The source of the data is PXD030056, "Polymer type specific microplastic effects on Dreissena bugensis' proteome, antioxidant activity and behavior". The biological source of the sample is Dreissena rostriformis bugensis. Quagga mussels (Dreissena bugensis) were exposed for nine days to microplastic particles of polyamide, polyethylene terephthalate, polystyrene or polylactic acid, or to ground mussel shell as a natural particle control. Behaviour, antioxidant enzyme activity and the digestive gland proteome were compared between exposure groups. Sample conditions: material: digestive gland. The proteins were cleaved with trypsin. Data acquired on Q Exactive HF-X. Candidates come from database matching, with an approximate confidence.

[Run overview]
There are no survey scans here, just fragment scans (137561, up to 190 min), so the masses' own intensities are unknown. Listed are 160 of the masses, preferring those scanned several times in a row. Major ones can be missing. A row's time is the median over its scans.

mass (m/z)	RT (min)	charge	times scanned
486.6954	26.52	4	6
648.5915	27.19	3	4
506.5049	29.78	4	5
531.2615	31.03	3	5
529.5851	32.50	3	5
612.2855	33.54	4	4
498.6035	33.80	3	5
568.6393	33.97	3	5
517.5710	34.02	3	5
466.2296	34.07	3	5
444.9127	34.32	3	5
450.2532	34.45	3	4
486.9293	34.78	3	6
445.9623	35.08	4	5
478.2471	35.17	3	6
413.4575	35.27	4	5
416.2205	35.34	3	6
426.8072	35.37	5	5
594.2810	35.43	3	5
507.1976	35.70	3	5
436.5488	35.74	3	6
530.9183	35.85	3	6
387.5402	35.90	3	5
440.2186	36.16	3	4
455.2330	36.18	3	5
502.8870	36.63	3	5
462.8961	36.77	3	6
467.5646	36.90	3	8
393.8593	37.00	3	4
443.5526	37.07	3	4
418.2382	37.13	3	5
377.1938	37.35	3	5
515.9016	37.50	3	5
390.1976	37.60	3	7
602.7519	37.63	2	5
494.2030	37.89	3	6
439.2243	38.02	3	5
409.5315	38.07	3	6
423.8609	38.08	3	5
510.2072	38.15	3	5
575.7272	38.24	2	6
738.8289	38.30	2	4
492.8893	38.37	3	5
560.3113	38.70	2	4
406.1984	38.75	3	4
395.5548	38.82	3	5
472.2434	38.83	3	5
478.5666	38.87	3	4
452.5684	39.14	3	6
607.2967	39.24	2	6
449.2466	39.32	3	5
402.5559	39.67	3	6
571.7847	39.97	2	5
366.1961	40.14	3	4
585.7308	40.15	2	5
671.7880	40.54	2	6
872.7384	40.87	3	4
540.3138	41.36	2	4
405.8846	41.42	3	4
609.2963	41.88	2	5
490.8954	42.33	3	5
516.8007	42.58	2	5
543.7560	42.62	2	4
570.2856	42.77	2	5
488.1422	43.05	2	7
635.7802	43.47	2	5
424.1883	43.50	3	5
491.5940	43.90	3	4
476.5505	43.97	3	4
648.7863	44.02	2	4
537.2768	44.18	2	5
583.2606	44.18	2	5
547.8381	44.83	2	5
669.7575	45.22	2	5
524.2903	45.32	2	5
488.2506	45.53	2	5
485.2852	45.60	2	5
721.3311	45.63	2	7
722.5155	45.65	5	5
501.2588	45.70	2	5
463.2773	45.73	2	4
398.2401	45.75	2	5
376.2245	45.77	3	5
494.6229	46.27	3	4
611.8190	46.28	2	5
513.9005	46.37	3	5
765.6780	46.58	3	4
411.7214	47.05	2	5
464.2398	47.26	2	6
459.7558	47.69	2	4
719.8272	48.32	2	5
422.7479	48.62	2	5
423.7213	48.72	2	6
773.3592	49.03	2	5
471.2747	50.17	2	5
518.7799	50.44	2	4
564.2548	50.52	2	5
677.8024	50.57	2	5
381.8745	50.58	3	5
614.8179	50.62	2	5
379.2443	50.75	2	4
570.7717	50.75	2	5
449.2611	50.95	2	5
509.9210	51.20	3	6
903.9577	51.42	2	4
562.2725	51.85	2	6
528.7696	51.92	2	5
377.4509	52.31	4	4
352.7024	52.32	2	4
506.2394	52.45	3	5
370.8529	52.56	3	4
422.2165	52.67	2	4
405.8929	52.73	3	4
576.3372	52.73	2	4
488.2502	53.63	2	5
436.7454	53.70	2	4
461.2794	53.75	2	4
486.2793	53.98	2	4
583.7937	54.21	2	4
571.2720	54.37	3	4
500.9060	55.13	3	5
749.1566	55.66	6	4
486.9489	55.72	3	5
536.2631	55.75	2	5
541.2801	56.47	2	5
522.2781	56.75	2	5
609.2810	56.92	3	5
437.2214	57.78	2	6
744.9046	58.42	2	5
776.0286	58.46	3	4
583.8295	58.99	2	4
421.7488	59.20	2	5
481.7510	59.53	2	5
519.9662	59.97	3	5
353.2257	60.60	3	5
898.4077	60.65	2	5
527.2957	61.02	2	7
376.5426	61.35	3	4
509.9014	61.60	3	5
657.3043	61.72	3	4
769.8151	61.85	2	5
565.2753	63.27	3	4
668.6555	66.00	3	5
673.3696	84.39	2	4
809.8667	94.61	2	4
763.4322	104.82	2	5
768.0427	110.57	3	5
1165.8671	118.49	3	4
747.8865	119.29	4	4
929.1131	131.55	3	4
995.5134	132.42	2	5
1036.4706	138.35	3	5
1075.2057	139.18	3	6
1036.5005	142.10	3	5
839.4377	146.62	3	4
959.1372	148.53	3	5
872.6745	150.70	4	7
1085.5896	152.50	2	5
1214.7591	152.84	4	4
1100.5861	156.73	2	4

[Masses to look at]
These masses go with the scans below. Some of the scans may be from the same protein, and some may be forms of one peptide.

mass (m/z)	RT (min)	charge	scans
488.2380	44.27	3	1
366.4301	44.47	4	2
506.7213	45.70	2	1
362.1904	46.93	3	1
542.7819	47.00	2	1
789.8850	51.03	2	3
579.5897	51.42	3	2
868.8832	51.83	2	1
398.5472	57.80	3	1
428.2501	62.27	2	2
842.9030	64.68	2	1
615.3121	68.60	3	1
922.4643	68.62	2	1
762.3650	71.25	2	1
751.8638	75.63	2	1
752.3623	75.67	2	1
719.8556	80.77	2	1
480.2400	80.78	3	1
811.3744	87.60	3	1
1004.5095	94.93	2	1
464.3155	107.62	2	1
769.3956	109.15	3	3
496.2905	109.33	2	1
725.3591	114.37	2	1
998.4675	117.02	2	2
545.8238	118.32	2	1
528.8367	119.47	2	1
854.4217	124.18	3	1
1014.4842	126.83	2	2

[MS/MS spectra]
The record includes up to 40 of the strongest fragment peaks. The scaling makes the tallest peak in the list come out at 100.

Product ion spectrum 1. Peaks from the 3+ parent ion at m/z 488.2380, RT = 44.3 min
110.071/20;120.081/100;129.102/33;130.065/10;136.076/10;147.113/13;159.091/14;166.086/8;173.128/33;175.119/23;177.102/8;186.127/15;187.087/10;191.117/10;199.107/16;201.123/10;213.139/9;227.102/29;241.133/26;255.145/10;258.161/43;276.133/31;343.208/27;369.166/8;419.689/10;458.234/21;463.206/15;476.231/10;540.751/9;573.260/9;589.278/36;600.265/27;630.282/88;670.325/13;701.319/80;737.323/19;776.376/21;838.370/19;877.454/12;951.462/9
Ions assigned:
m/z 110.071: imm. H
m/z 159.091: imm. W
m/z 175.119: y1
m/z 258.161: a2
m/z 369.166: y5++
m/z 419.689: y6++
m/z 463.206: y3
m/z 476.231: y7++
m/z 540.751: y8++
m/z 589.278: y9++
m/z 600.265: y4
m/z 737.323: y5
m/z 838.370: y6
m/z 951.462: y7
Assignment: WVPEITHHC[Carbamidomethyl]QR
Posterior probability: 99%
Protein: Small monomeric GTPase (DPMN_128980, A0A9D4H4Y2, Dreissena polymorpha)

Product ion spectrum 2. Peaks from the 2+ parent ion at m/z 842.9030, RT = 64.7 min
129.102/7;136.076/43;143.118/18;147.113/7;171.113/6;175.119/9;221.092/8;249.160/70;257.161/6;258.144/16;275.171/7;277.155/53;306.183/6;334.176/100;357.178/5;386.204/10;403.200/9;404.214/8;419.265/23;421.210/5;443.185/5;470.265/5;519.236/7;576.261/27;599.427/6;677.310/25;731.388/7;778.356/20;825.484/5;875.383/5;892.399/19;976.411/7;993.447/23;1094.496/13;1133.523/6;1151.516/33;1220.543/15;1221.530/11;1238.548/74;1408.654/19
Ions assigned:
m/z 129.102: y1-H2O
m/z 136.076: imm. Y
m/z 143.118: int(GI-CO)
m/z 147.113: y1
m/z 171.113: int(GI)
m/z 221.092: int(YG)
m/z 249.160: a2
m/z 257.161: y2-H2O
m/z 258.144: y2-NH3
m/z 275.171: y2
m/z 277.155: b2
m/z 306.183: a3
m/z 334.176: b3
m/z 386.204: y3-H2O
m/z 404.214: y3
m/z 421.210: int(YGIS)
m/z 519.236: y4
m/z 576.261: y5
m/z 677.310: y6
m/z 778.356: y7
m/z 892.399: y8
m/z 976.411: y9-NH3
m/z 993.447: y9
m/z 1094.496: y10
m/z 1151.516: y11
m/z 1220.543: y12-H2O
m/z 1221.530: y12-NH3
m/z 1238.548: y12
m/z 1408.654: y14
Assignment: LYGISGTTNTTGDEQK
Posterior probability: 99%
Protein: Fructose-1,6-bisphosphatase isozyme 2 (DPMN_109708, A0A9D4QM95, Dreissena polymorpha)

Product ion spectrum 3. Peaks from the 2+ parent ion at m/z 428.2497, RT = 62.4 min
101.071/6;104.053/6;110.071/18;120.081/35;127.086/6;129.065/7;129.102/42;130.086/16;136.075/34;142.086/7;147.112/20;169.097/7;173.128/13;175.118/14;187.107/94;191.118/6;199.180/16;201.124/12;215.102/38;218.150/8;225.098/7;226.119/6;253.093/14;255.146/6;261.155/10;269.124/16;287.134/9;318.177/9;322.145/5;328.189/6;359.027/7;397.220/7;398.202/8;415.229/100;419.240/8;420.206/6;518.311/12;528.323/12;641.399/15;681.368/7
Ions assigned:
m/z 129.102: y1-H2O
m/z 130.086: y1-NH3
m/z 147.112: y1
m/z 187.107: a2
m/z 215.102: b2
m/z 261.155: y2
m/z 269.124: int(PGN)
m/z 318.177: y3
m/z 328.189: b3
m/z 397.220: y4-H2O
m/z 398.202: y4-NH3
m/z 415.229: y4
m/z 419.240: precursor-H2O++
m/z 641.399: y6
Assignment: DVLLPGNK
Posterior probability: 99%
Protein: Fructose-1,6-bisphosphatase isozyme 2 (DPMN_109708, A0A9D4QM95, Dreissena polymorpha)

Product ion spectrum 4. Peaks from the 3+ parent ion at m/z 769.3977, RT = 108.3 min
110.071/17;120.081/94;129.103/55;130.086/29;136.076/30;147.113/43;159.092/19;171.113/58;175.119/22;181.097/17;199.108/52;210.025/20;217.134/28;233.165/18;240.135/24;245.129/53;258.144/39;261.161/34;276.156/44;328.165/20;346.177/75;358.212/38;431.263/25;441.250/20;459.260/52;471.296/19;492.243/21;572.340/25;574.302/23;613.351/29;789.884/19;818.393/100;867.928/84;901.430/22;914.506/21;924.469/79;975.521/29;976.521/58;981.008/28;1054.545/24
Ions assigned:
m/z 120.081: imm. F
m/z 129.103: y1-H2O
m/z 130.086: y1-NH3
m/z 147.113: y1
m/z 171.113: a2
m/z 181.097: b2-H2O
m/z 199.108: b2
m/z 217.134: int(PF-CO)
m/z 233.165: int(FL-CO)
m/z 245.129: int(PF)
m/z 258.144: y2-H2O
m/z 261.161: int(FL)
m/z 276.156: y2
m/z 328.165: b3-H2O
m/z 346.177: b3
m/z 358.212: int(PFL)
m/z 431.263: a4
m/z 441.250: b4-H2O
m/z 459.260: b4
m/z 471.296: int(PFLL)
m/z 572.340: b5
m/z 574.302: y10++
m/z 789.884: y14++
m/z 818.393: y15++
m/z 867.928: y16++
m/z 924.469: y17++
m/z 981.008: y18++
m/z 1054.545: y19++
Assignment: TPFLLVGTQSDLRDDASTIEK
Posterior probability: 90%
Protein: Small monomeric GTPase (DPMN_128980, A0A9D4H4Y2, Dreissena polymorpha)

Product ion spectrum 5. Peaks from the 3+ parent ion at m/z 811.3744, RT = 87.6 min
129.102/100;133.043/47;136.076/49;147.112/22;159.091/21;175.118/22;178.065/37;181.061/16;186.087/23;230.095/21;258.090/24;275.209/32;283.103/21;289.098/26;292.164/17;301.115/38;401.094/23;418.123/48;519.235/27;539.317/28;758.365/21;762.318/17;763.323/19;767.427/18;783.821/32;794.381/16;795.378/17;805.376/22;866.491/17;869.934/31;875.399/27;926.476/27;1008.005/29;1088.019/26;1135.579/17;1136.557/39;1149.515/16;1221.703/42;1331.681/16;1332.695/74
Ions assigned:
m/z 129.102: y1-H2O
m/z 133.043: a1
m/z 136.076: imm. Y
m/z 147.112: y1
m/z 230.095: a2
m/z 258.090: b2
m/z 275.209: y2
m/z 292.164: int(YK)
m/z 418.123: b3
m/z 539.317: y4
m/z 767.427: y6
m/z 783.821: b13++
m/z 805.376: precursor-H2O+++
m/z 866.491: y7
m/z 869.934: y15++
m/z 926.476: y16++
m/z 1008.005: y17++
m/z 1088.019: y18++
m/z 1136.557: y19++
Assignment: C[Carbamidomethyl]PC[Carbamidomethyl]YLGSRDDVQDVIDTYKK
Posterior probability: 99%
Protein: Fructose-1,6-bisphosphatase isozyme 2 (DPMN_109708, A0A9D4QM95, Dreissena polymorpha)

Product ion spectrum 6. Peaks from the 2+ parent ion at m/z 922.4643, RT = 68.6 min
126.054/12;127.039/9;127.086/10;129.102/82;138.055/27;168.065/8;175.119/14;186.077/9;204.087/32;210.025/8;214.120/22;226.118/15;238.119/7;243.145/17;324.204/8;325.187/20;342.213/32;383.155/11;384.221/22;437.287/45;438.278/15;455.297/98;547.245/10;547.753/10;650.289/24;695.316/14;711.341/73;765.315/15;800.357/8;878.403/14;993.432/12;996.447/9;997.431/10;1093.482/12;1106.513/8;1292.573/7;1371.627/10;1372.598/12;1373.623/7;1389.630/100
Ions assigned:
m/z 129.102: y1-H2O
m/z 214.120: b2
m/z 243.145: int(NK)
m/z 324.204: b3-H2O
m/z 325.187: b3-NH3
m/z 342.213: b3
m/z 437.287: b4-H2O
m/z 438.278: b4-NH3
m/z 455.297: b4
m/z 650.289: y5
m/z 695.316: y12++
m/z 765.315: y6
m/z 878.403: y7
m/z 993.432: y8
m/z 1106.513: y9
m/z 1292.573: y11
m/z 1371.627: y12-H2O
m/z 1372.598: y12-NH3
m/z 1389.630: y12
Assignment: VNKLPGEIDIDNC[Carbamidomethyl]QTK
Posterior probability: 99%
Protein: CS domain-containing protein (DPMN_000799, A0A9D4RPT6, Dreissena polymorpha)

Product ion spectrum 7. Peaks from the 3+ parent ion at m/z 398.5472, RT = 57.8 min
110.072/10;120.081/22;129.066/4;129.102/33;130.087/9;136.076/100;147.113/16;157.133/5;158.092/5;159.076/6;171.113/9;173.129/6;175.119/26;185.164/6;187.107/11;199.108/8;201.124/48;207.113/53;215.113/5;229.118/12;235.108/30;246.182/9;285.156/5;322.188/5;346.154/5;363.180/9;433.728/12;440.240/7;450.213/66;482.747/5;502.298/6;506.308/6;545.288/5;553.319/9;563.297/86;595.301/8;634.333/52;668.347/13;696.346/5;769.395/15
Ions assigned:
m/z 110.072: imm. H
m/z 158.092: y1-NH3
m/z 175.119: y1
m/z 201.124: a2
m/z 229.118: b2
m/z 433.728: y7++
m/z 440.240: y3
m/z 553.319: y4
m/z 668.347: y5
m/z 769.395: y6
Assignment: DIVPTDIHQR
Posterior probability: 99%
Protein: Fructose-1,6-bisphosphatase isozyme 2 (DPMN_109708, A0A9D4QM95, Dreissena polymorpha)

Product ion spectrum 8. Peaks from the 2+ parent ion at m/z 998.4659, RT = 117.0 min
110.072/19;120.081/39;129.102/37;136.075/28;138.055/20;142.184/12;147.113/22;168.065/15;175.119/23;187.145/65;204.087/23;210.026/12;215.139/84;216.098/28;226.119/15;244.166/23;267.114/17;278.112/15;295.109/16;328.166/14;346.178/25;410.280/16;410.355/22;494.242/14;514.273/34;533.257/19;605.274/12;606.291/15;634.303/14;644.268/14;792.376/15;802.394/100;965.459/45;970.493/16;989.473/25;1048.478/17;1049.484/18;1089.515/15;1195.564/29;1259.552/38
Ions assigned:
m/z 120.081: imm. F
m/z 129.102: y1-H2O
m/z 136.075: imm. Y
m/z 147.113: y1
m/z 187.145: a2
m/z 215.139: b2
m/z 244.166: y2
m/z 267.114: int(MY-CO)
m/z 278.112: int(YGG)
m/z 295.109: int(MY)
m/z 328.166: b3-H2O
m/z 346.178: b3
m/z 533.257: y5
m/z 605.274: b6-H2O
m/z 634.303: y6
m/z 802.394: y8
m/z 965.459: y9
m/z 1195.564: y11-CH4SO
m/z 1259.552: y11
Assignment: TIMYGGIFM[Oxidation]YPATSDSPK selected as M+1
Posterior probability: 99%
Protein: Fructose-1,6-bisphosphatase isozyme 2 (DPMN_109708, A0A9D4QM95, Dreissena polymorpha)

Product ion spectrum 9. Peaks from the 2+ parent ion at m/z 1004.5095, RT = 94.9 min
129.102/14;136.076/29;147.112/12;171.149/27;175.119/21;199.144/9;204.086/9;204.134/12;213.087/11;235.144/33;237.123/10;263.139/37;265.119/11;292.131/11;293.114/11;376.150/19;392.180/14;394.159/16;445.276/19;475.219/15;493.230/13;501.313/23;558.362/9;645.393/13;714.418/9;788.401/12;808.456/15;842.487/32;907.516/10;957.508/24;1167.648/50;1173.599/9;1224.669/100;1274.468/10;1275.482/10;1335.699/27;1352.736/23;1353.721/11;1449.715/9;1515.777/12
Ions assigned:
m/z 136.076: imm. Y
m/z 175.119: y1
m/z 235.144: a2
m/z 237.123: int(TY-CO)
m/z 263.139: b2
m/z 265.119: int(TY)
m/z 292.131: int(YQ)
m/z 293.114: int(YE)
m/z 376.150: int(YET-H2O)
m/z 392.180: b3
m/z 394.159: int(YET)
m/z 475.219: b4-H2O
m/z 493.230: b4
m/z 501.313: y4
m/z 714.418: y6
m/z 842.487: y7
m/z 957.508: y8
m/z 1167.648: y10
m/z 1224.669: y11
m/z 1335.699: y12-NH3
m/z 1352.736: y12
m/z 1515.777: y13
Assignment: VYETYQGPIDQNVNLVR
Posterior probability: 99%
Protein: Reticulon-like protein (DPMN_095637, A0A9D4L6V8, Dreissena polymorpha)
Likely also present: VVPDQM[Oxidation]MSHGGTTDPC[Carbamidomethyl]GSVQVYSIGALGK/3 at m/z 1003.13, with y1 147.112, b2 199.144, y2 204.134, y5 445.276, y6 558.362, y7 645.393, y8 808.456

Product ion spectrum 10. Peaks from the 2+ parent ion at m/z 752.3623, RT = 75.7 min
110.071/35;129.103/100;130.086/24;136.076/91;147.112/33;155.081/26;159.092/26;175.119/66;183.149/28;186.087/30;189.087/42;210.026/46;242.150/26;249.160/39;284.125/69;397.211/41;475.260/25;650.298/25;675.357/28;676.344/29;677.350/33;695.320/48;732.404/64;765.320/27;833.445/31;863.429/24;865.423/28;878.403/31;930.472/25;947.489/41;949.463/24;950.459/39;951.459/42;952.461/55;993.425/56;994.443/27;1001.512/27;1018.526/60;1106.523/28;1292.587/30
Ions assigned:
m/z 129.103: y1-H2O
m/z 130.086: y1-NH3
m/z 147.112: y1
m/z 183.149: a2
m/z 284.125: int(PGE)
m/z 397.211: b4
m/z 650.298: y5
m/z 695.320: y12++
m/z 765.320: y6
m/z 878.403: y7
m/z 949.463: b9-H2O
m/z 950.459: b9-NH3
m/z 951.459: b9-NH3 isotope
m/z 993.425: y8
m/z 1106.523: y9
m/z 1292.587: y11
Assignment: LPGEIDIDNC[Carbamidomethyl]QTK selected as M+1
Posterior probability: 99%
Protein: CS domain-containing protein (DPMN_000799, A0A9D4RPT6, Dreissena polymorpha)

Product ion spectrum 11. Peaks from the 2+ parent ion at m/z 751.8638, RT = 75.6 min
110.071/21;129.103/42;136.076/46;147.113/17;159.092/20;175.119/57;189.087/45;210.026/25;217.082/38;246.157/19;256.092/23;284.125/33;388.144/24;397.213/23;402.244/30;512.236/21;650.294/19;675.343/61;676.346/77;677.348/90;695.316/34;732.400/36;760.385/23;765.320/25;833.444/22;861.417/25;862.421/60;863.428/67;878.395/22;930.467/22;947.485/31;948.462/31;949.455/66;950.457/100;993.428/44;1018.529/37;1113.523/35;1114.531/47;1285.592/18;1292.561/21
Relative to scan 6, this peptide measures about 341.20 Da lighter. The peaks in common include that scan's y5, y6, y7, y8, y11 and y12++.
Ions assigned:
m/z 129.103: y1-H2O
m/z 147.113: y1
m/z 284.125: int(PGE)
m/z 397.213: b4
m/z 512.236: int(PGEID)
m/z 650.294: y5
m/z 695.316: y12++
m/z 765.320: y6
m/z 878.395: y7
m/z 949.455: b9-H2O
m/z 950.457: b9-NH3
m/z 993.428: y8
m/z 1292.561: y11
Assignment: LPGEIDIDNC[Carbamidomethyl]QTK
Posterior probability: 99%
Protein: CS domain-containing protein (DPMN_000799, A0A9D4RPT6, Dreissena polymorpha)
Likely also present: TSTDKYWNLQANTGTVQATR/3 at m/z 752.37, with y1 175.119, b2 189.087, y7 732.400, y8 833.444, y9 947.485, y10 1018.529

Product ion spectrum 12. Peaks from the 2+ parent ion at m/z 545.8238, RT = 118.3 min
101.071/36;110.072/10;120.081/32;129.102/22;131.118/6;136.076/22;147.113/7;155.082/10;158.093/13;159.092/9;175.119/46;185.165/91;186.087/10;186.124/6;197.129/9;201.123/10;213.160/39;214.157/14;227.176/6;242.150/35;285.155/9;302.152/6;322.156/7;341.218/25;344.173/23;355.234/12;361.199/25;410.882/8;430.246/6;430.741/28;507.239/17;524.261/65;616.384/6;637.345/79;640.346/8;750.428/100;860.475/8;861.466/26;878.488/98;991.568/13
Ions assigned:
m/z 101.071: imm. Q
m/z 136.076: imm. Y
m/z 158.093: y1-NH3
m/z 159.092: imm. W
m/z 175.119: y1
m/z 185.165: a2
m/z 213.160: b2
m/z 214.157: int(LQ-CO)
m/z 227.176: int(LI)
m/z 242.150: int(LQ)
m/z 341.218: b3
m/z 344.173: y2-NH3
m/z 355.234: int(LQL)
m/z 361.199: y2
m/z 507.239: y3-NH3
m/z 524.261: y3
m/z 637.345: y4
m/z 750.428: y5
m/z 861.466: y6-NH3
m/z 878.488: y6
m/z 991.568: y7
Assignment: VLQLIYWR
Posterior probability: 99%
Protein: Reticulon-like protein (DPMN_095637, A0A9D4L6V8, Dreissena polymorpha)

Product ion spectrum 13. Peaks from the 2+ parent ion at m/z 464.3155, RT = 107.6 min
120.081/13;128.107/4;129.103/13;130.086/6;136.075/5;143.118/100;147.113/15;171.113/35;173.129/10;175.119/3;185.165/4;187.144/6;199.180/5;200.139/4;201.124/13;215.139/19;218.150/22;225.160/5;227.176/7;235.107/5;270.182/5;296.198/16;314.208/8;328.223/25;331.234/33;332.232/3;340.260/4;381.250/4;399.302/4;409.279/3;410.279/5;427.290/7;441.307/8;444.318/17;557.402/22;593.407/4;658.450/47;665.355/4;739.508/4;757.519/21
Ions assigned:
m/z 129.103: y1-H2O
m/z 130.086: y1-NH3
m/z 143.118: a2
m/z 147.113: y1
m/z 171.113: b2
m/z 187.144: int(TL-CO)
m/z 199.180: int(LI-CO)
m/z 200.139: y2-H2O
m/z 201.124: y2-NH3
m/z 215.139: int(TL)
m/z 218.150: y2
m/z 227.176: int(LI)
m/z 270.182: b3
m/z 314.208: y3-NH3
m/z 328.223: int(TLI)
m/z 331.234: y3
m/z 340.260: int(LIL)
m/z 427.290: y4-NH3
m/z 441.307: int(TLIL)
m/z 444.318: y4
m/z 557.402: y5
m/z 658.450: y6
m/z 739.508: y7-H2O
m/z 757.519: y7
Assignment: GLVTLILAK
Posterior probability: 99%
Protein: CS domain-containing protein (DPMN_000799, A0A9D4RPT6, Dreissena polymorpha)

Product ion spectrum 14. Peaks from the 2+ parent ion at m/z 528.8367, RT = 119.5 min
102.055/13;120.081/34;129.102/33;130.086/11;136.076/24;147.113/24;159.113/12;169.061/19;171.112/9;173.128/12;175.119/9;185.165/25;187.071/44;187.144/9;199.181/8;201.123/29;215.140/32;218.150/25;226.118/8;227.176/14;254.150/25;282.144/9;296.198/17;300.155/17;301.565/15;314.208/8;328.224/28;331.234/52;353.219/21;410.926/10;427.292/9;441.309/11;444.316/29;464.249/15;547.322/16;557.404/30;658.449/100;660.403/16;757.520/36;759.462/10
Compared with scan 13, the neutral mass is about 129.04 Da heavier. The peaks in common include scan 13's y1, y2, y3, y4, y5, y6 and y7. Moved by the same mass: that scan's b2 to 300.155 (b3 here).
Ions assigned:
m/z 102.055: a1
m/z 129.102: y1-H2O
m/z 130.086: y1-NH3
m/z 147.113: y1
m/z 169.061: b2-H2O
m/z 171.112: int(GL)
m/z 187.071: b2
m/z 187.144: int(TL-CO)
m/z 199.181: int(LI-CO)
m/z 201.123: y2-NH3
m/z 215.140: int(TL)
m/z 218.150: y2
m/z 227.176: int(LI)
m/z 282.144: b3-H2O
m/z 300.155: b3
m/z 314.208: y3-NH3
m/z 328.224: int(TLI)
m/z 331.234: y3
m/z 427.292: y4-NH3
m/z 441.309: int(TLIL)
m/z 444.316: y4
m/z 557.404: y5
m/z 658.449: y6
m/z 757.520: y7
Assignment: EGLVTLILAK
Posterior probability: 99%
Protein: CS domain-containing protein (DPMN_000799, A0A9D4RPT6, Dreissena polymorpha)

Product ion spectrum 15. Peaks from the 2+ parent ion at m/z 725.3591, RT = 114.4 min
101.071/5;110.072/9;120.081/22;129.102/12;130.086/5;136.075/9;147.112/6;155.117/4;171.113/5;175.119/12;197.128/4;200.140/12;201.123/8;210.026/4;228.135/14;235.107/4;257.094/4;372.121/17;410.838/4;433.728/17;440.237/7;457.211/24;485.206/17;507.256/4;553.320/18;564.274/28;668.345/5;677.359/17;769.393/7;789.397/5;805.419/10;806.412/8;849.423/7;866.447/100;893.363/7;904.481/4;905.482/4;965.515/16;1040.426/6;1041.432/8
Relative to scan 7, this peptide measures about 256.08 Da heavier. Shared peaks include that scan's y1, y3, y4, y5, y6 and y7++. Moved by the same mass: scan 7's b2 to 485.206 (b4 here).
Ions assigned:
m/z 101.071: imm. Q
m/z 110.072: imm. H
m/z 175.119: y1
m/z 197.128: int(VP)
m/z 257.094: b2
m/z 372.121: b3
m/z 433.728: y7++
m/z 440.237: y3
m/z 457.211: a4
m/z 485.206: b4
m/z 553.320: y4
m/z 564.274: int(PTDIH)
m/z 668.345: y5
m/z 769.393: y6
m/z 849.423: y7-NH3
m/z 866.447: y7
m/z 965.515: y8
Assignment: C[Pyro-carbamidomethyl]LDIVPTDIHQR
Posterior probability: 75%
Protein: Fructose-1,6-bisphosphatase isozyme 2 (DPMN_109708, A0A9D4QM95, Dreissena polymorpha), if the peptide is right

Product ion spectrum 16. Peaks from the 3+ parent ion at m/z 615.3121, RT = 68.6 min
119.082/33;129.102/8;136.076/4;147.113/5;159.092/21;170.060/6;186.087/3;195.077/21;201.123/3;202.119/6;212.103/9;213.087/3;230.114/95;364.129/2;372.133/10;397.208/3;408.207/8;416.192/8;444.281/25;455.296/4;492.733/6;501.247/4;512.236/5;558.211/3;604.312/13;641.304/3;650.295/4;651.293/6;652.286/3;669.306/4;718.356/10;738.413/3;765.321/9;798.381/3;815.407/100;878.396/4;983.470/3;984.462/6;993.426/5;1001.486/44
The same neutral mass as scan 6, in a different charge state and at about the same time. Shared peaks include scan 6's b4, y5, y6, y7 and y8.
Ions assigned:
m/z 129.102: y1-H2O
m/z 147.113: y1
m/z 455.296: b4
m/z 650.295: y5
m/z 738.413: b7
m/z 765.321: y6
m/z 878.396: y7
m/z 993.426: y8
Assignment: VNKLPGEIDIDNC[Carbamidomethyl]QTK
Posterior probability: 90%
Protein: CS domain-containing protein (DPMN_000799, A0A9D4RPT6, Dreissena polymorpha)
Likely also present: TQWPNC[Carbamidomethyl]PSIK/2 at m/z 615.80, with b2 230.114, b3 416.192, y4 444.281, y5 604.312, y6 718.356, y7 815.407, y8 1001.486

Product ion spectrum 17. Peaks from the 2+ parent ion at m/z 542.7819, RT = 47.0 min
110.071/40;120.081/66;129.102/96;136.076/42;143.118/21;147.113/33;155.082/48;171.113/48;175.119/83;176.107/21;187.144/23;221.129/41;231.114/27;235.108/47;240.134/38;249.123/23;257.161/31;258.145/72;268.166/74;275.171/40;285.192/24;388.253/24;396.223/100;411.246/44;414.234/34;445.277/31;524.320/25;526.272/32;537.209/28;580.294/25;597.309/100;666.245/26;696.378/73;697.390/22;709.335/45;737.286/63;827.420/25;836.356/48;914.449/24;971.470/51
Ions assigned:
m/z 110.071: imm. H
m/z 143.118: a2
m/z 171.113: b2
m/z 175.119: y1
m/z 240.134: b3-H2O
m/z 258.145: b3
m/z 411.246: y3
m/z 526.272: y4
m/z 597.309: y5
m/z 696.378: y6
m/z 827.420: y7
m/z 914.449: y8
m/z 971.470: y9
Assignment: IGSMVADVHR
Posterior probability: 99%
Protein: Fructose-1,6-bisphosphatase isozyme 2 (DPMN_109708, A0A9D4QM95, Dreissena polymorpha)

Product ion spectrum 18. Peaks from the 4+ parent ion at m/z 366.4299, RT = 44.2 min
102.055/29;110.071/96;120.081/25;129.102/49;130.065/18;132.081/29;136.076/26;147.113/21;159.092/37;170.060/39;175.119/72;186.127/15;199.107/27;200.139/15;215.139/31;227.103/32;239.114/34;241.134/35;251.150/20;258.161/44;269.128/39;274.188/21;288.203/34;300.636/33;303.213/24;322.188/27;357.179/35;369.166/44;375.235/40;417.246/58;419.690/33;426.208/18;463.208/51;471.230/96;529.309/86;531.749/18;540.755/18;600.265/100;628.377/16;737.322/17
The same neutral mass as scan 1, in a different charge state and at about the same time. Shared peaks include scan 1's y1, y3, y4, y5, y5++, y6++ and y8++.
Ions assigned:
m/z 102.055: imm. E
m/z 110.071: imm. H
m/z 159.092: imm. W
m/z 175.119: y1
m/z 258.161: a2
m/z 300.636: y4++
m/z 369.166: y5++
m/z 419.690: y6++
m/z 426.208: y10+++
m/z 463.208: y3
m/z 531.749: y8-H2O++
m/z 540.755: y8++
m/z 600.265: y4
m/z 737.322: y5
Assignment: WVPEITHHC[Carbamidomethyl]QR
Posterior probability: 99%
Protein: Small monomeric GTPase (DPMN_128980, A0A9D4H4Y2, Dreissena polymorpha)

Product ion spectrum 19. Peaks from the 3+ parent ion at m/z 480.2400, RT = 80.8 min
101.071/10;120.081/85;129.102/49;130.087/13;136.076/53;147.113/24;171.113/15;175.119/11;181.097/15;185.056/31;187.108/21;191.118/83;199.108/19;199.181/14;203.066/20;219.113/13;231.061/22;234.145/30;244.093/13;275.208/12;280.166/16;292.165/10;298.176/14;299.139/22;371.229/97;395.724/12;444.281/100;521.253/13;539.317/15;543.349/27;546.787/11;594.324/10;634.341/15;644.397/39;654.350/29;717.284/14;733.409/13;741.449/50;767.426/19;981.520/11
Compared with scan 5, the neutral mass is about 993.40 Da lighter. The peaks in common include scan 5's y1, y2, y4 and y6.
Ions assigned:
m/z 101.071: imm. Q
m/z 129.102: y1-H2O
m/z 130.087: y1-NH3
m/z 136.076: imm. Y
m/z 147.113: y1
m/z 203.066: a2
m/z 231.061: b2
m/z 275.208: y2
m/z 539.317: y4
m/z 546.787: y9-NH3++
m/z 654.350: y5
m/z 767.426: y6
m/z 981.520: y8
Assignment: DDVQDVIDTYKK
Posterior probability: 99%
Protein: Fructose-1,6-bisphosphatase isozyme 2 (DPMN_109708, A0A9D4QM95, Dreissena polymorpha)

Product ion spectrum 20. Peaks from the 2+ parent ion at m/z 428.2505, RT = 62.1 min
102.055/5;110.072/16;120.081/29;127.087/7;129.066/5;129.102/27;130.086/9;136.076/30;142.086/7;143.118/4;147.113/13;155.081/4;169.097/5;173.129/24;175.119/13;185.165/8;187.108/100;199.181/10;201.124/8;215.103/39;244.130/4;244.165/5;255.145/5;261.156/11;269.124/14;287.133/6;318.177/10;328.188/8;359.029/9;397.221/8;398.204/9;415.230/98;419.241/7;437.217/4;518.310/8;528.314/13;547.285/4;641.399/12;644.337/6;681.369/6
Same precursor as scan 3 and at about the same time. The peaks in common include scan 3's b2, b3, y1, y2, y3, y4 and y6.
Ions assigned:
m/z 127.087: int(PG-CO)
m/z 129.102: y1-H2O
m/z 130.086: y1-NH3
m/z 147.113: y1
m/z 155.081: int(PG)
m/z 187.108: a2
m/z 215.103: b2
m/z 244.130: y2-NH3
m/z 261.156: y2
m/z 269.124: int(PGN)
m/z 318.177: y3
m/z 328.188: b3
m/z 397.221: y4-H2O
m/z 398.204: y4-NH3
m/z 415.230: y4
m/z 528.314: y5
m/z 641.399: y6
Assignment: DVLLPGNK
Posterior probability: 99%
Protein: Fructose-1,6-bisphosphatase isozyme 2 (DPMN_109708, A0A9D4QM95, Dreissena polymorpha)

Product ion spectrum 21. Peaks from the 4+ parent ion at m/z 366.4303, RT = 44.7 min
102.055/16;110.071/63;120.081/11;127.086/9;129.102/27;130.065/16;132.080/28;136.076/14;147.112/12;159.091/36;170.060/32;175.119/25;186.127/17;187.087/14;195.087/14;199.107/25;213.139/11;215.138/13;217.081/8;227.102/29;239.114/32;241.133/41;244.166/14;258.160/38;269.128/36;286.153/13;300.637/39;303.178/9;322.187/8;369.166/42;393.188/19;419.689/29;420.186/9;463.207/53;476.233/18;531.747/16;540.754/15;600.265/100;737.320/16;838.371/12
Same neutral mass as scan 1, at another charge and at about the same time. The peaks in common include that scan's y3, y4, y5, y5++, y6, y6++, y7++ and y8++.
Ions assigned:
m/z 102.055: imm. E
m/z 110.071: imm. H
m/z 159.091: imm. W
m/z 175.119: y1
m/z 199.107: int(PE-CO)
m/z 215.138: int(IT)
m/z 227.102: int(PE)
m/z 239.114: int(TH)
m/z 258.160: a2
m/z 286.153: b2
m/z 300.637: y4++
m/z 303.178: y2
m/z 369.166: y5++
m/z 393.188: y9+++
m/z 419.689: y6++
m/z 463.207: y3
m/z 476.233: y7++
m/z 531.747: y8-H2O++
m/z 540.754: y8++
m/z 600.265: y4
m/z 737.320: y5
m/z 838.371: y6
Assignment: WVPEITHHC[Carbamidomethyl]QR
Posterior probability: 99%
Protein: Small monomeric GTPase (DPMN_128980, A0A9D4H4Y2, Dreissena polymorpha)

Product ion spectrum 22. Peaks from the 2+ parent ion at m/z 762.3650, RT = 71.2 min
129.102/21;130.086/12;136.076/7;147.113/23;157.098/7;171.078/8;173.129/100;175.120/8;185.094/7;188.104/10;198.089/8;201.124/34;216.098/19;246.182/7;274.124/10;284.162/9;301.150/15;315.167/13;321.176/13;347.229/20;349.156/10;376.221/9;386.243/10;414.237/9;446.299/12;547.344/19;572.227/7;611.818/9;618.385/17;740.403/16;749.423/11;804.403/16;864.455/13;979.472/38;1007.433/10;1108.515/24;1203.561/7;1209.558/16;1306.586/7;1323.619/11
Ions assigned:
m/z 129.102: y1-H2O
m/z 130.086: y1-NH3
m/z 147.113: y1
m/z 173.129: a2
m/z 188.104: int(NT-CO)
m/z 198.089: int(NT-H2O)
m/z 201.124: b2
m/z 216.098: int(NT)
m/z 246.182: y2
m/z 315.167: b3
m/z 347.229: y3
m/z 446.299: y4
m/z 547.344: y5
m/z 618.385: y6
m/z 749.423: y7
m/z 864.455: y8
m/z 979.472: y9
m/z 1108.515: y10
m/z 1209.558: y11
m/z 1306.586: y12-NH3
m/z 1323.619: y12
Assignment: SINTEDDMATVTVK
Posterior probability: 99%
Protein: CS domain-containing protein (DPMN_000799, A0A9D4RPT6, Dreissena polymorpha)

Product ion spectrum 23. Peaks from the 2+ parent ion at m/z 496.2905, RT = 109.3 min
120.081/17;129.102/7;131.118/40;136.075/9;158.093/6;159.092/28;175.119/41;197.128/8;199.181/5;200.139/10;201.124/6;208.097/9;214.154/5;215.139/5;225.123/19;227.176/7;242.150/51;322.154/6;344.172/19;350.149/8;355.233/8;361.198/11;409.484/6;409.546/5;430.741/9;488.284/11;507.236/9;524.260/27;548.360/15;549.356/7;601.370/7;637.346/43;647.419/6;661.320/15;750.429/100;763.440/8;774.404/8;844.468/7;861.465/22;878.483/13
Relative to scan 12, this peptide measures about 99.07 Da lighter. The peaks in common include scan 12's y1, y2, y3, y4, y5 and y6. Shifted by that mass: that scan's b3 to 242.150 (b2 here).
Ions assigned:
m/z 136.075: imm. Y
m/z 158.093: y1-NH3
m/z 159.092: imm. W
m/z 175.119: y1
m/z 199.181: int(LI-CO)
m/z 214.154: a2
m/z 225.123: b2-NH3
m/z 227.176: int(LI)
m/z 242.150: b2
m/z 322.154: int(YW-CO)
m/z 344.172: y2-NH3
m/z 350.149: int(YW)
m/z 355.233: b3
m/z 361.198: y2
m/z 507.236: y3-NH3
m/z 524.260: y3
m/z 637.346: y4
m/z 750.429: y5
m/z 861.465: y6-NH3
m/z 878.483: y6
Assignment: LQLIYWR
Posterior probability: 99%
Protein: Reticulon-like protein (DPMN_095637, A0A9D4L6V8, Dreissena polymorpha)

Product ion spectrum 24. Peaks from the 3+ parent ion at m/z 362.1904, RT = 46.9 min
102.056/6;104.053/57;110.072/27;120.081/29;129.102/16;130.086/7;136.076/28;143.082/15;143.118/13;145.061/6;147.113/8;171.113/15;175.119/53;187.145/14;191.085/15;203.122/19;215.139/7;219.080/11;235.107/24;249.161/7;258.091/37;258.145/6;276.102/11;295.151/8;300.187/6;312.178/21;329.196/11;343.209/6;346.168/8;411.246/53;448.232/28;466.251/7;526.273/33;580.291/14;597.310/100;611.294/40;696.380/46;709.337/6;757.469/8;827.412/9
The same neutral mass as scan 17, in a different charge state and at about the same time. Recurring here: that scan's b2, b3, y1, y3, y4, y5 and y6.
Ions assigned:
m/z 104.053: imm. M
m/z 110.072: imm. H
m/z 143.118: a2
m/z 145.061: int(GS)
m/z 171.113: b2
m/z 175.119: y1
m/z 191.085: int(SM-CO)
m/z 219.080: int(SM)
m/z 258.091: int(GSM-H2O)
m/z 258.145: b3
m/z 276.102: int(GSM)
m/z 295.151: y2-NH3
m/z 312.178: y2
m/z 411.246: y3
m/z 526.273: y4
m/z 597.310: y5
m/z 696.380: y6
Assignment: IGSMVADVHR
Posterior probability: 99%
Protein: Fructose-1,6-bisphosphatase isozyme 2 (DPMN_109708, A0A9D4QM95, Dreissena polymorpha)

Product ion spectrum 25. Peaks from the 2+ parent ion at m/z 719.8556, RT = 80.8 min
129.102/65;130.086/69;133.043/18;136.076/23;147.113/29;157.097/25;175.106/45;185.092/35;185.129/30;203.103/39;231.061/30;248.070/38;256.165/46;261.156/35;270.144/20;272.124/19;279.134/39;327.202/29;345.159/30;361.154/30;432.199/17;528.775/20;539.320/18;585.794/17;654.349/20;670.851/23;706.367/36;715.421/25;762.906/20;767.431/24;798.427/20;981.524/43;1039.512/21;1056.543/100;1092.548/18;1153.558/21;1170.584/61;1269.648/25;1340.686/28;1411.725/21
Same neutral mass as scan 19, at another charge and at about the same time. The peaks in common include that scan's b2, y1, y4, y5, y6 and y8.
Ions assigned:
m/z 129.102: y1-H2O
m/z 130.086: y1-NH3
m/z 136.076: imm. Y
m/z 147.113: y1
m/z 231.061: b2
m/z 539.320: y4
m/z 654.349: y5
m/z 767.431: y6
m/z 981.524: y8
Assignment: DDVQDVIDTYKK
Posterior probability: 99%
Protein: Fructose-1,6-bisphosphatase isozyme 2 (DPMN_109708, A0A9D4QM95, Dreissena polymorpha)
Likely also present: TTSC[Carbamidomethyl]LALAAVNPEDRNALNK/3 at m/z 720.04, with b2 203.103, y2 261.156, y6 715.421, y9 1056.543, y10 1170.584, y11 1269.648, y12 1340.686, y13 1411.725

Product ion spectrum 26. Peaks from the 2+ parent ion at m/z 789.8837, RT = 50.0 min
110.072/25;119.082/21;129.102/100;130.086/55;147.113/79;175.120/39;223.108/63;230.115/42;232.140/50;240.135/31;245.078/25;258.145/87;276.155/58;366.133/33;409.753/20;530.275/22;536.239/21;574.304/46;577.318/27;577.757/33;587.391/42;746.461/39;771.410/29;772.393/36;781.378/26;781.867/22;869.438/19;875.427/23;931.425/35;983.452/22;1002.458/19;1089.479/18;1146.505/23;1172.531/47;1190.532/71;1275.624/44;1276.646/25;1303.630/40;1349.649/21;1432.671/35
Relative to scan 4, the neutral mass is about 727.42 Da lighter. Shared peaks include that scan's y1, y2 and y10++.
Ions assigned:
m/z 129.102: y1-H2O
m/z 130.086: y1-NH3
m/z 147.113: y1
m/z 230.115: b2
m/z 258.145: y2-H2O
m/z 276.155: y2
m/z 536.239: b10-H2O++
m/z 574.304: y10++
m/z 577.318: y5
m/z 781.378: precursor-NH3++
m/z 931.425: b8
m/z 1002.458: b9
m/z 1089.479: b10
m/z 1172.531: b11-H2O
m/z 1190.532: b11
m/z 1275.624: a12
m/z 1303.630: b12
m/z 1349.649: y12
m/z 1432.671: b13
Assignment: TQSDLRDDASTIEK
Posterior probability: 99%
Protein: Small monomeric GTPase (DPMN_128980, A0A9D4H4Y2, Dreissena polymorpha)

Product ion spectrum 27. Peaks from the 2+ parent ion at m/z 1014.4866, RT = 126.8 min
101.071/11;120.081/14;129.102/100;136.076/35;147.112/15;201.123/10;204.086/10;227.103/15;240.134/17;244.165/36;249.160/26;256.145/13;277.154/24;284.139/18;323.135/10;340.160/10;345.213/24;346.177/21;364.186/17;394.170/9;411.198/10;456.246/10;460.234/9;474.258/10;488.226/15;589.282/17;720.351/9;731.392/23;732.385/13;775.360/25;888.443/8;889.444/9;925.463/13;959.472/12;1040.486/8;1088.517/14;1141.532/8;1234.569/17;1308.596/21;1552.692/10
Ions assigned:
m/z 129.102: y1-H2O
m/z 136.076: imm. Y
m/z 147.112: y1
m/z 201.123: int(SL)
m/z 227.103: int(EP)
m/z 249.160: a2
m/z 277.154: b2
m/z 345.213: y3
m/z 346.177: b3-H2O
m/z 364.186: b3
m/z 456.246: y4-H2O
m/z 474.258: y4
m/z 589.282: y5
m/z 720.351: b6
m/z 775.360: y6
m/z 888.443: y7
m/z 889.444: y7 isotope
m/z 959.472: y8
m/z 1088.517: y9
m/z 1234.569: y10-NH3
m/z 1308.596: y11
Assignment: IYSLNEGYEALWDEPTK
Posterior probability: 99%
Protein: Fructose-1,6-bisphosphatase isozyme 2 (DPMN_109708, A0A9D4QM95, Dreissena polymorpha)

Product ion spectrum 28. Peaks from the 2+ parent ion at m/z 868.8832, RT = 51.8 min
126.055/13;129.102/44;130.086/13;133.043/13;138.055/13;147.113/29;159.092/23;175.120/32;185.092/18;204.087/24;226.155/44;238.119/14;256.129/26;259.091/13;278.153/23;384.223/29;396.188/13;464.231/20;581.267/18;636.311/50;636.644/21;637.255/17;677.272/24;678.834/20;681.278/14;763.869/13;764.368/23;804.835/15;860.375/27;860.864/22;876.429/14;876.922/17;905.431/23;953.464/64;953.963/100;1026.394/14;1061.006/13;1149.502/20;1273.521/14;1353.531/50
Ions assigned:
m/z 129.102: y1-H2O
m/z 130.086: y1-NH3
m/z 133.043: imm. C(cam)
m/z 147.113: y1
m/z 159.092: imm. W
m/z 226.155: b2
m/z 238.119: int(PSA-H2O)
m/z 256.129: int(PSA)
m/z 278.153: y2
m/z 384.223: b4
m/z 464.231: y3
m/z 677.272: y11++
m/z 681.278: y5
m/z 804.835: y14++
m/z 860.375: precursor-NH3++
m/z 1026.394: y8
m/z 1273.521: b12
m/z 1353.531: y11
Assignment: KPSAPTEC[Carbamidomethyl]GQGC[Carbamidomethyl]WMK
Posterior probability: 99%
Protein: Reticulon-like protein (DPMN_095637, A0A9D4L6V8, Dreissena polymorpha)

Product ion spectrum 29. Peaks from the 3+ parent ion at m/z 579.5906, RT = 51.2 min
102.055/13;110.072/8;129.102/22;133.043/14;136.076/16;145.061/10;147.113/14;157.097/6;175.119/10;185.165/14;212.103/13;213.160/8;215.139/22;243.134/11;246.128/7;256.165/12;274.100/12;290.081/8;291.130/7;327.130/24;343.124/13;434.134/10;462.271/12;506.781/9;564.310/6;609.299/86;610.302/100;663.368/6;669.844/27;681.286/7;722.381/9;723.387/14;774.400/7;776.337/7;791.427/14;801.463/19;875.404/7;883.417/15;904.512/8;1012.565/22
Ions assigned:
m/z 102.055: imm. E
m/z 129.102: y1-H2O
m/z 133.043: imm. C(cam)
m/z 147.113: y1
m/z 157.097: b3++
m/z 564.310: b6-H2O
m/z 681.286: y5
Assignment: KPSAPTEC[Carbamidomethyl]GQGC[Carbamidomethyl]WMK
Posterior probability: 60%
Protein: Reticulon-like protein (DPMN_095637, A0A9D4L6V8, Dreissena polymorpha), if the peptide is right

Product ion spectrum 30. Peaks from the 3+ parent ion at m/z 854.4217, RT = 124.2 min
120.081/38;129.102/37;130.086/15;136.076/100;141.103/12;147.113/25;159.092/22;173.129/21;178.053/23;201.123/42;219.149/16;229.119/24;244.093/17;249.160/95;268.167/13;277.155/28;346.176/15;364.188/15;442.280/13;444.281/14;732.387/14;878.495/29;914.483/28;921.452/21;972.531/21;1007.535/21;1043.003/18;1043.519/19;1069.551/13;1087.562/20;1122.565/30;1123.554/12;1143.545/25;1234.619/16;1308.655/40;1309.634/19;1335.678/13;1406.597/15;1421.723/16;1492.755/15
Relative to scan 27, the neutral mass is about 533.28 Da heavier. The peaks in common include scan 27's b2, b3 and y1. Moved by the same mass: scan 27's y3 to 878.495 (y7 here), y4 to 1007.535 (y8 here), y5 to 1122.565 (y9 here), y6 to 1308.655 (y10 here), y7 to 1421.723 (y11 here).
Ions assigned:
m/z 129.102: y1-H2O
m/z 130.086: y1-NH3
m/z 136.076: imm. Y
m/z 147.113: y1
m/z 159.092: imm. W
m/z 173.129: int(SL-CO)
m/z 201.123: int(SL)
m/z 244.093: int(NE)
m/z 249.160: a2
m/z 277.155: b2
m/z 346.176: b3-H2O
m/z 364.188: b3
m/z 878.495: y7
m/z 921.452: y15++
m/z 1007.535: y8
m/z 1043.003: y17++
m/z 1122.565: y9
m/z 1308.655: y10
m/z 1421.723: y11
m/z 1492.755: y12
Assignment: IYSLNEGYEALWDEPTKEYIK
Posterior probability: 99%
Protein: Fructose-1,6-bisphosphatase isozyme 2 (DPMN_109708, A0A9D4QM95, Dreissena polymorpha)

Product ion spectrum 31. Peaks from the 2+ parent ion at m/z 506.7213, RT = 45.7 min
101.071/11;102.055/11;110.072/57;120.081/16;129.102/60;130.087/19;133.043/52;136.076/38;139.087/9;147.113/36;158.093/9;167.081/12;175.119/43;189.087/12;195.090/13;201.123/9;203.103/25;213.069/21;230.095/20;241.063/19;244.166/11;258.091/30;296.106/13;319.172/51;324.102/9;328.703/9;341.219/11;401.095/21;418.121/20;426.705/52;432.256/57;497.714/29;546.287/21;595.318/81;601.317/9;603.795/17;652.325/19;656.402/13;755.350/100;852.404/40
Ions assigned:
m/z 133.043: a1
m/z 136.076: imm. Y
m/z 158.093: y1-NH3
m/z 175.119: y1
m/z 230.095: a2
m/z 258.091: b2
m/z 296.106: int(C[Carbamidomethyl]Y-CO)
m/z 319.172: y3
m/z 324.102: int(C[Carbamidomethyl]Y)
m/z 418.121: b3
m/z 426.705: y7++
m/z 432.256: y4
m/z 497.714: precursor-H2O++
m/z 595.318: y5
m/z 755.350: y6
m/z 852.404: y7
Assignment: C[Carbamidomethyl]PC[Carbamidomethyl]YLGSR
Posterior probability: 99%
Protein: Fructose-1,6-bisphosphatase isozyme 2 (DPMN_109708, A0A9D4QM95, Dreissena polymorpha)

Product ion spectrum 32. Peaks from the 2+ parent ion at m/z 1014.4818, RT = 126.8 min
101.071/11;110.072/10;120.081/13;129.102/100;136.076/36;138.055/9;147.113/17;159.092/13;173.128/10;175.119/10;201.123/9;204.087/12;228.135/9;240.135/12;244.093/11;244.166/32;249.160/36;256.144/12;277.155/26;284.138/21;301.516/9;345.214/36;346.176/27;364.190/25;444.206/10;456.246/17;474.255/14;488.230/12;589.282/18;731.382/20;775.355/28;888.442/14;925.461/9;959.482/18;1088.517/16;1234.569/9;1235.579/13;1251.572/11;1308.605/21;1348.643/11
The same precursor as scan 27 and at about the same time. Recurring here: that scan's y3, y4, y5, y6, y7, y8, y9 and y11.
Ions assigned:
m/z 129.102: y1-H2O
m/z 136.076: imm. Y
m/z 147.113: y1
m/z 159.092: imm. W
m/z 173.128: int(SL-CO)
m/z 201.123: int(SL)
m/z 228.135: int(LN)
m/z 244.093: int(NE)
m/z 249.160: a2
m/z 277.155: b2
m/z 345.214: y3
m/z 346.176: b3-H2O
m/z 364.190: b3
m/z 444.206: int(SLNE)
m/z 456.246: y4-H2O
m/z 474.255: y4
m/z 589.282: y5
m/z 775.355: y6
m/z 888.442: y7
m/z 959.482: y8
m/z 1088.517: y9
m/z 1234.569: y10-NH3
m/z 1235.579: b11-H2O
m/z 1251.572: y10
m/z 1308.605: y11
Assignment: IYSLNEGYEALWDEPTK
Posterior probability: 99%
Protein: Fructose-1,6-bisphosphatase isozyme 2 (DPMN_109708, A0A9D4QM95, Dreissena polymorpha)

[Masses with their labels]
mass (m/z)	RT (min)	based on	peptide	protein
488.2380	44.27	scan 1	WVPEITHHC[Carbamidomethyl]QR	Small monomeric GTPase (A0A9D4H4Y2)
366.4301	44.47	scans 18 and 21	WVPEITHHC[Carbamidomethyl]QR	Small monomeric GTPase (A0A9D4H4Y2)
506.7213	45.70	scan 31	C[Carbamidomethyl]PC[Carbamidomethyl]YLGSR	Fructose-1,6-bisphosphatase isozyme 2 (A0A9D4QM95)
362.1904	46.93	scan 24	IGSMVADVHR	Fructose-1,6-bisphosphatase isozyme 2 (A0A9D4QM95)
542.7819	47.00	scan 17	IGSMVADVHR	Fructose-1,6-bisphosphatase isozyme 2 (A0A9D4QM95)
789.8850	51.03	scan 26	TQSDLRDDASTIEK	Small monomeric GTPase (A0A9D4H4Y2)
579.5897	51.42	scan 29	KPSAPTEC[Carbamidomethyl]GQGC[Carbamidomethyl]WMK (uncertain)	Reticulon-like protein (A0A9D4L6V8), if the peptide is right
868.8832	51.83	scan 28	KPSAPTEC[Carbamidomethyl]GQGC[Carbamidomethyl]WMK	Reticulon-like protein (A0A9D4L6V8)
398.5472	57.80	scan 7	DIVPTDIHQR	Fructose-1,6-bisphosphatase isozyme 2 (A0A9D4QM95)
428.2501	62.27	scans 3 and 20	DVLLPGNK	Fructose-1,6-bisphosphatase isozyme 2 (A0A9D4QM95)
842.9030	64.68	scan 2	LYGISGTTNTTGDEQK	Fructose-1,6-bisphosphatase isozyme 2 (A0A9D4QM95)
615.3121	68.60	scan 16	VNKLPGEIDIDNC[Carbamidomethyl]QTK	CS domain-containing protein (A0A9D4RPT6)
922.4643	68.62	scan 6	VNKLPGEIDIDNC[Carbamidomethyl]QTK	CS domain-containing protein (A0A9D4RPT6)
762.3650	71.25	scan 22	SINTEDDMATVTVK	CS domain-containing protein (A0A9D4RPT6)
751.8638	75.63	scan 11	LPGEIDIDNC[Carbamidomethyl]QTK	CS domain-containing protein (A0A9D4RPT6)
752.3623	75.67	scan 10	LPGEIDIDNC[Carbamidomethyl]QTK selected as M+1	CS domain-containing protein (A0A9D4RPT6)
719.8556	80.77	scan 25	DDVQDVIDTYKK	Fructose-1,6-bisphosphatase isozyme 2 (A0A9D4QM95)
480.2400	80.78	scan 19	DDVQDVIDTYKK	Fructose-1,6-bisphosphatase isozyme 2 (A0A9D4QM95)
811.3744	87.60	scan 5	C[Carbamidomethyl]PC[Carbamidomethyl]YLGSRDDVQDVIDTYKK	Fructose-1,6-bisphosphatase isozyme 2 (A0A9D4QM95)
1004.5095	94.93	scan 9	VYETYQGPIDQNVNLVR	Reticulon-like protein (A0A9D4L6V8)
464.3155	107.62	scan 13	GLVTLILAK	CS domain-containing protein (A0A9D4RPT6)
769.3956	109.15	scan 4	TPFLLVGTQSDLRDDASTIEK	Small monomeric GTPase (A0A9D4H4Y2)
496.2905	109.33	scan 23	LQLIYWR	Reticulon-like protein (A0A9D4L6V8)
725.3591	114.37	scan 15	C[Pyro-carbamidomethyl]LDIVPTDIHQR (uncertain)	Fructose-1,6-bisphosphatase isozyme 2 (A0A9D4QM95), if the peptide is right
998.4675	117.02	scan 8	TIMYGGIFM[Oxidation]YPATSDSPK selected as M+1	Fructose-1,6-bisphosphatase isozyme 2 (A0A9D4QM95)
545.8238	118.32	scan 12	VLQLIYWR	Reticulon-like protein (A0A9D4L6V8)
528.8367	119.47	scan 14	EGLVTLILAK	CS domain-containing protein (A0A9D4RPT6)
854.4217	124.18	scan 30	IYSLNEGYEALWDEPTKEYIK	Fructose-1,6-bisphosphatase isozyme 2 (A0A9D4QM95)
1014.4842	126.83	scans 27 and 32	IYSLNEGYEALWDEPTK	Fructose-1,6-bisphosphatase isozyme 2 (A0A9D4QM95)

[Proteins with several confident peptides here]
- Scans 1, 4, 18, 21 and 26: 3 peptides of Small monomeric GTPase (DPMN_128980, A0A9D4H4Y2, Dreissena polymorpha). These scans cover residues 191-222 of its 414 residues.
- Scans 2, 3, 5, 7, 8, 17, 19, 20, 24, 25, 27, 30, 31 and 32: 10 peptides of Fructose-1,6-bisphosphatase isozyme 2 (DPMN_109708, A0A9D4QM95, Dreissena polymorpha). These scans cover residues 61-76, 156-163, 213-233, 249-276 and 308-337 of its 340 residues. Scan 15 may belong here too.
- Scans 6, 10, 11, 13, 14, 16 and 22: 5 peptides of CS domain-containing protein (DPMN_000799, A0A9D4RPT6, Dreissena polymorpha). These scans cover residues 12-25, 78-93 and 96-105 of its 126 residues.
- Scans 9, 12, 23 and 28: 4 peptides of Reticulon-like protein (DPMN_095637, A0A9D4L6V8, Dreissena polymorpha). These scans cover residues 104-118, 148-155 and 297-313 of its 337 residues. Scan 29 may belong here too.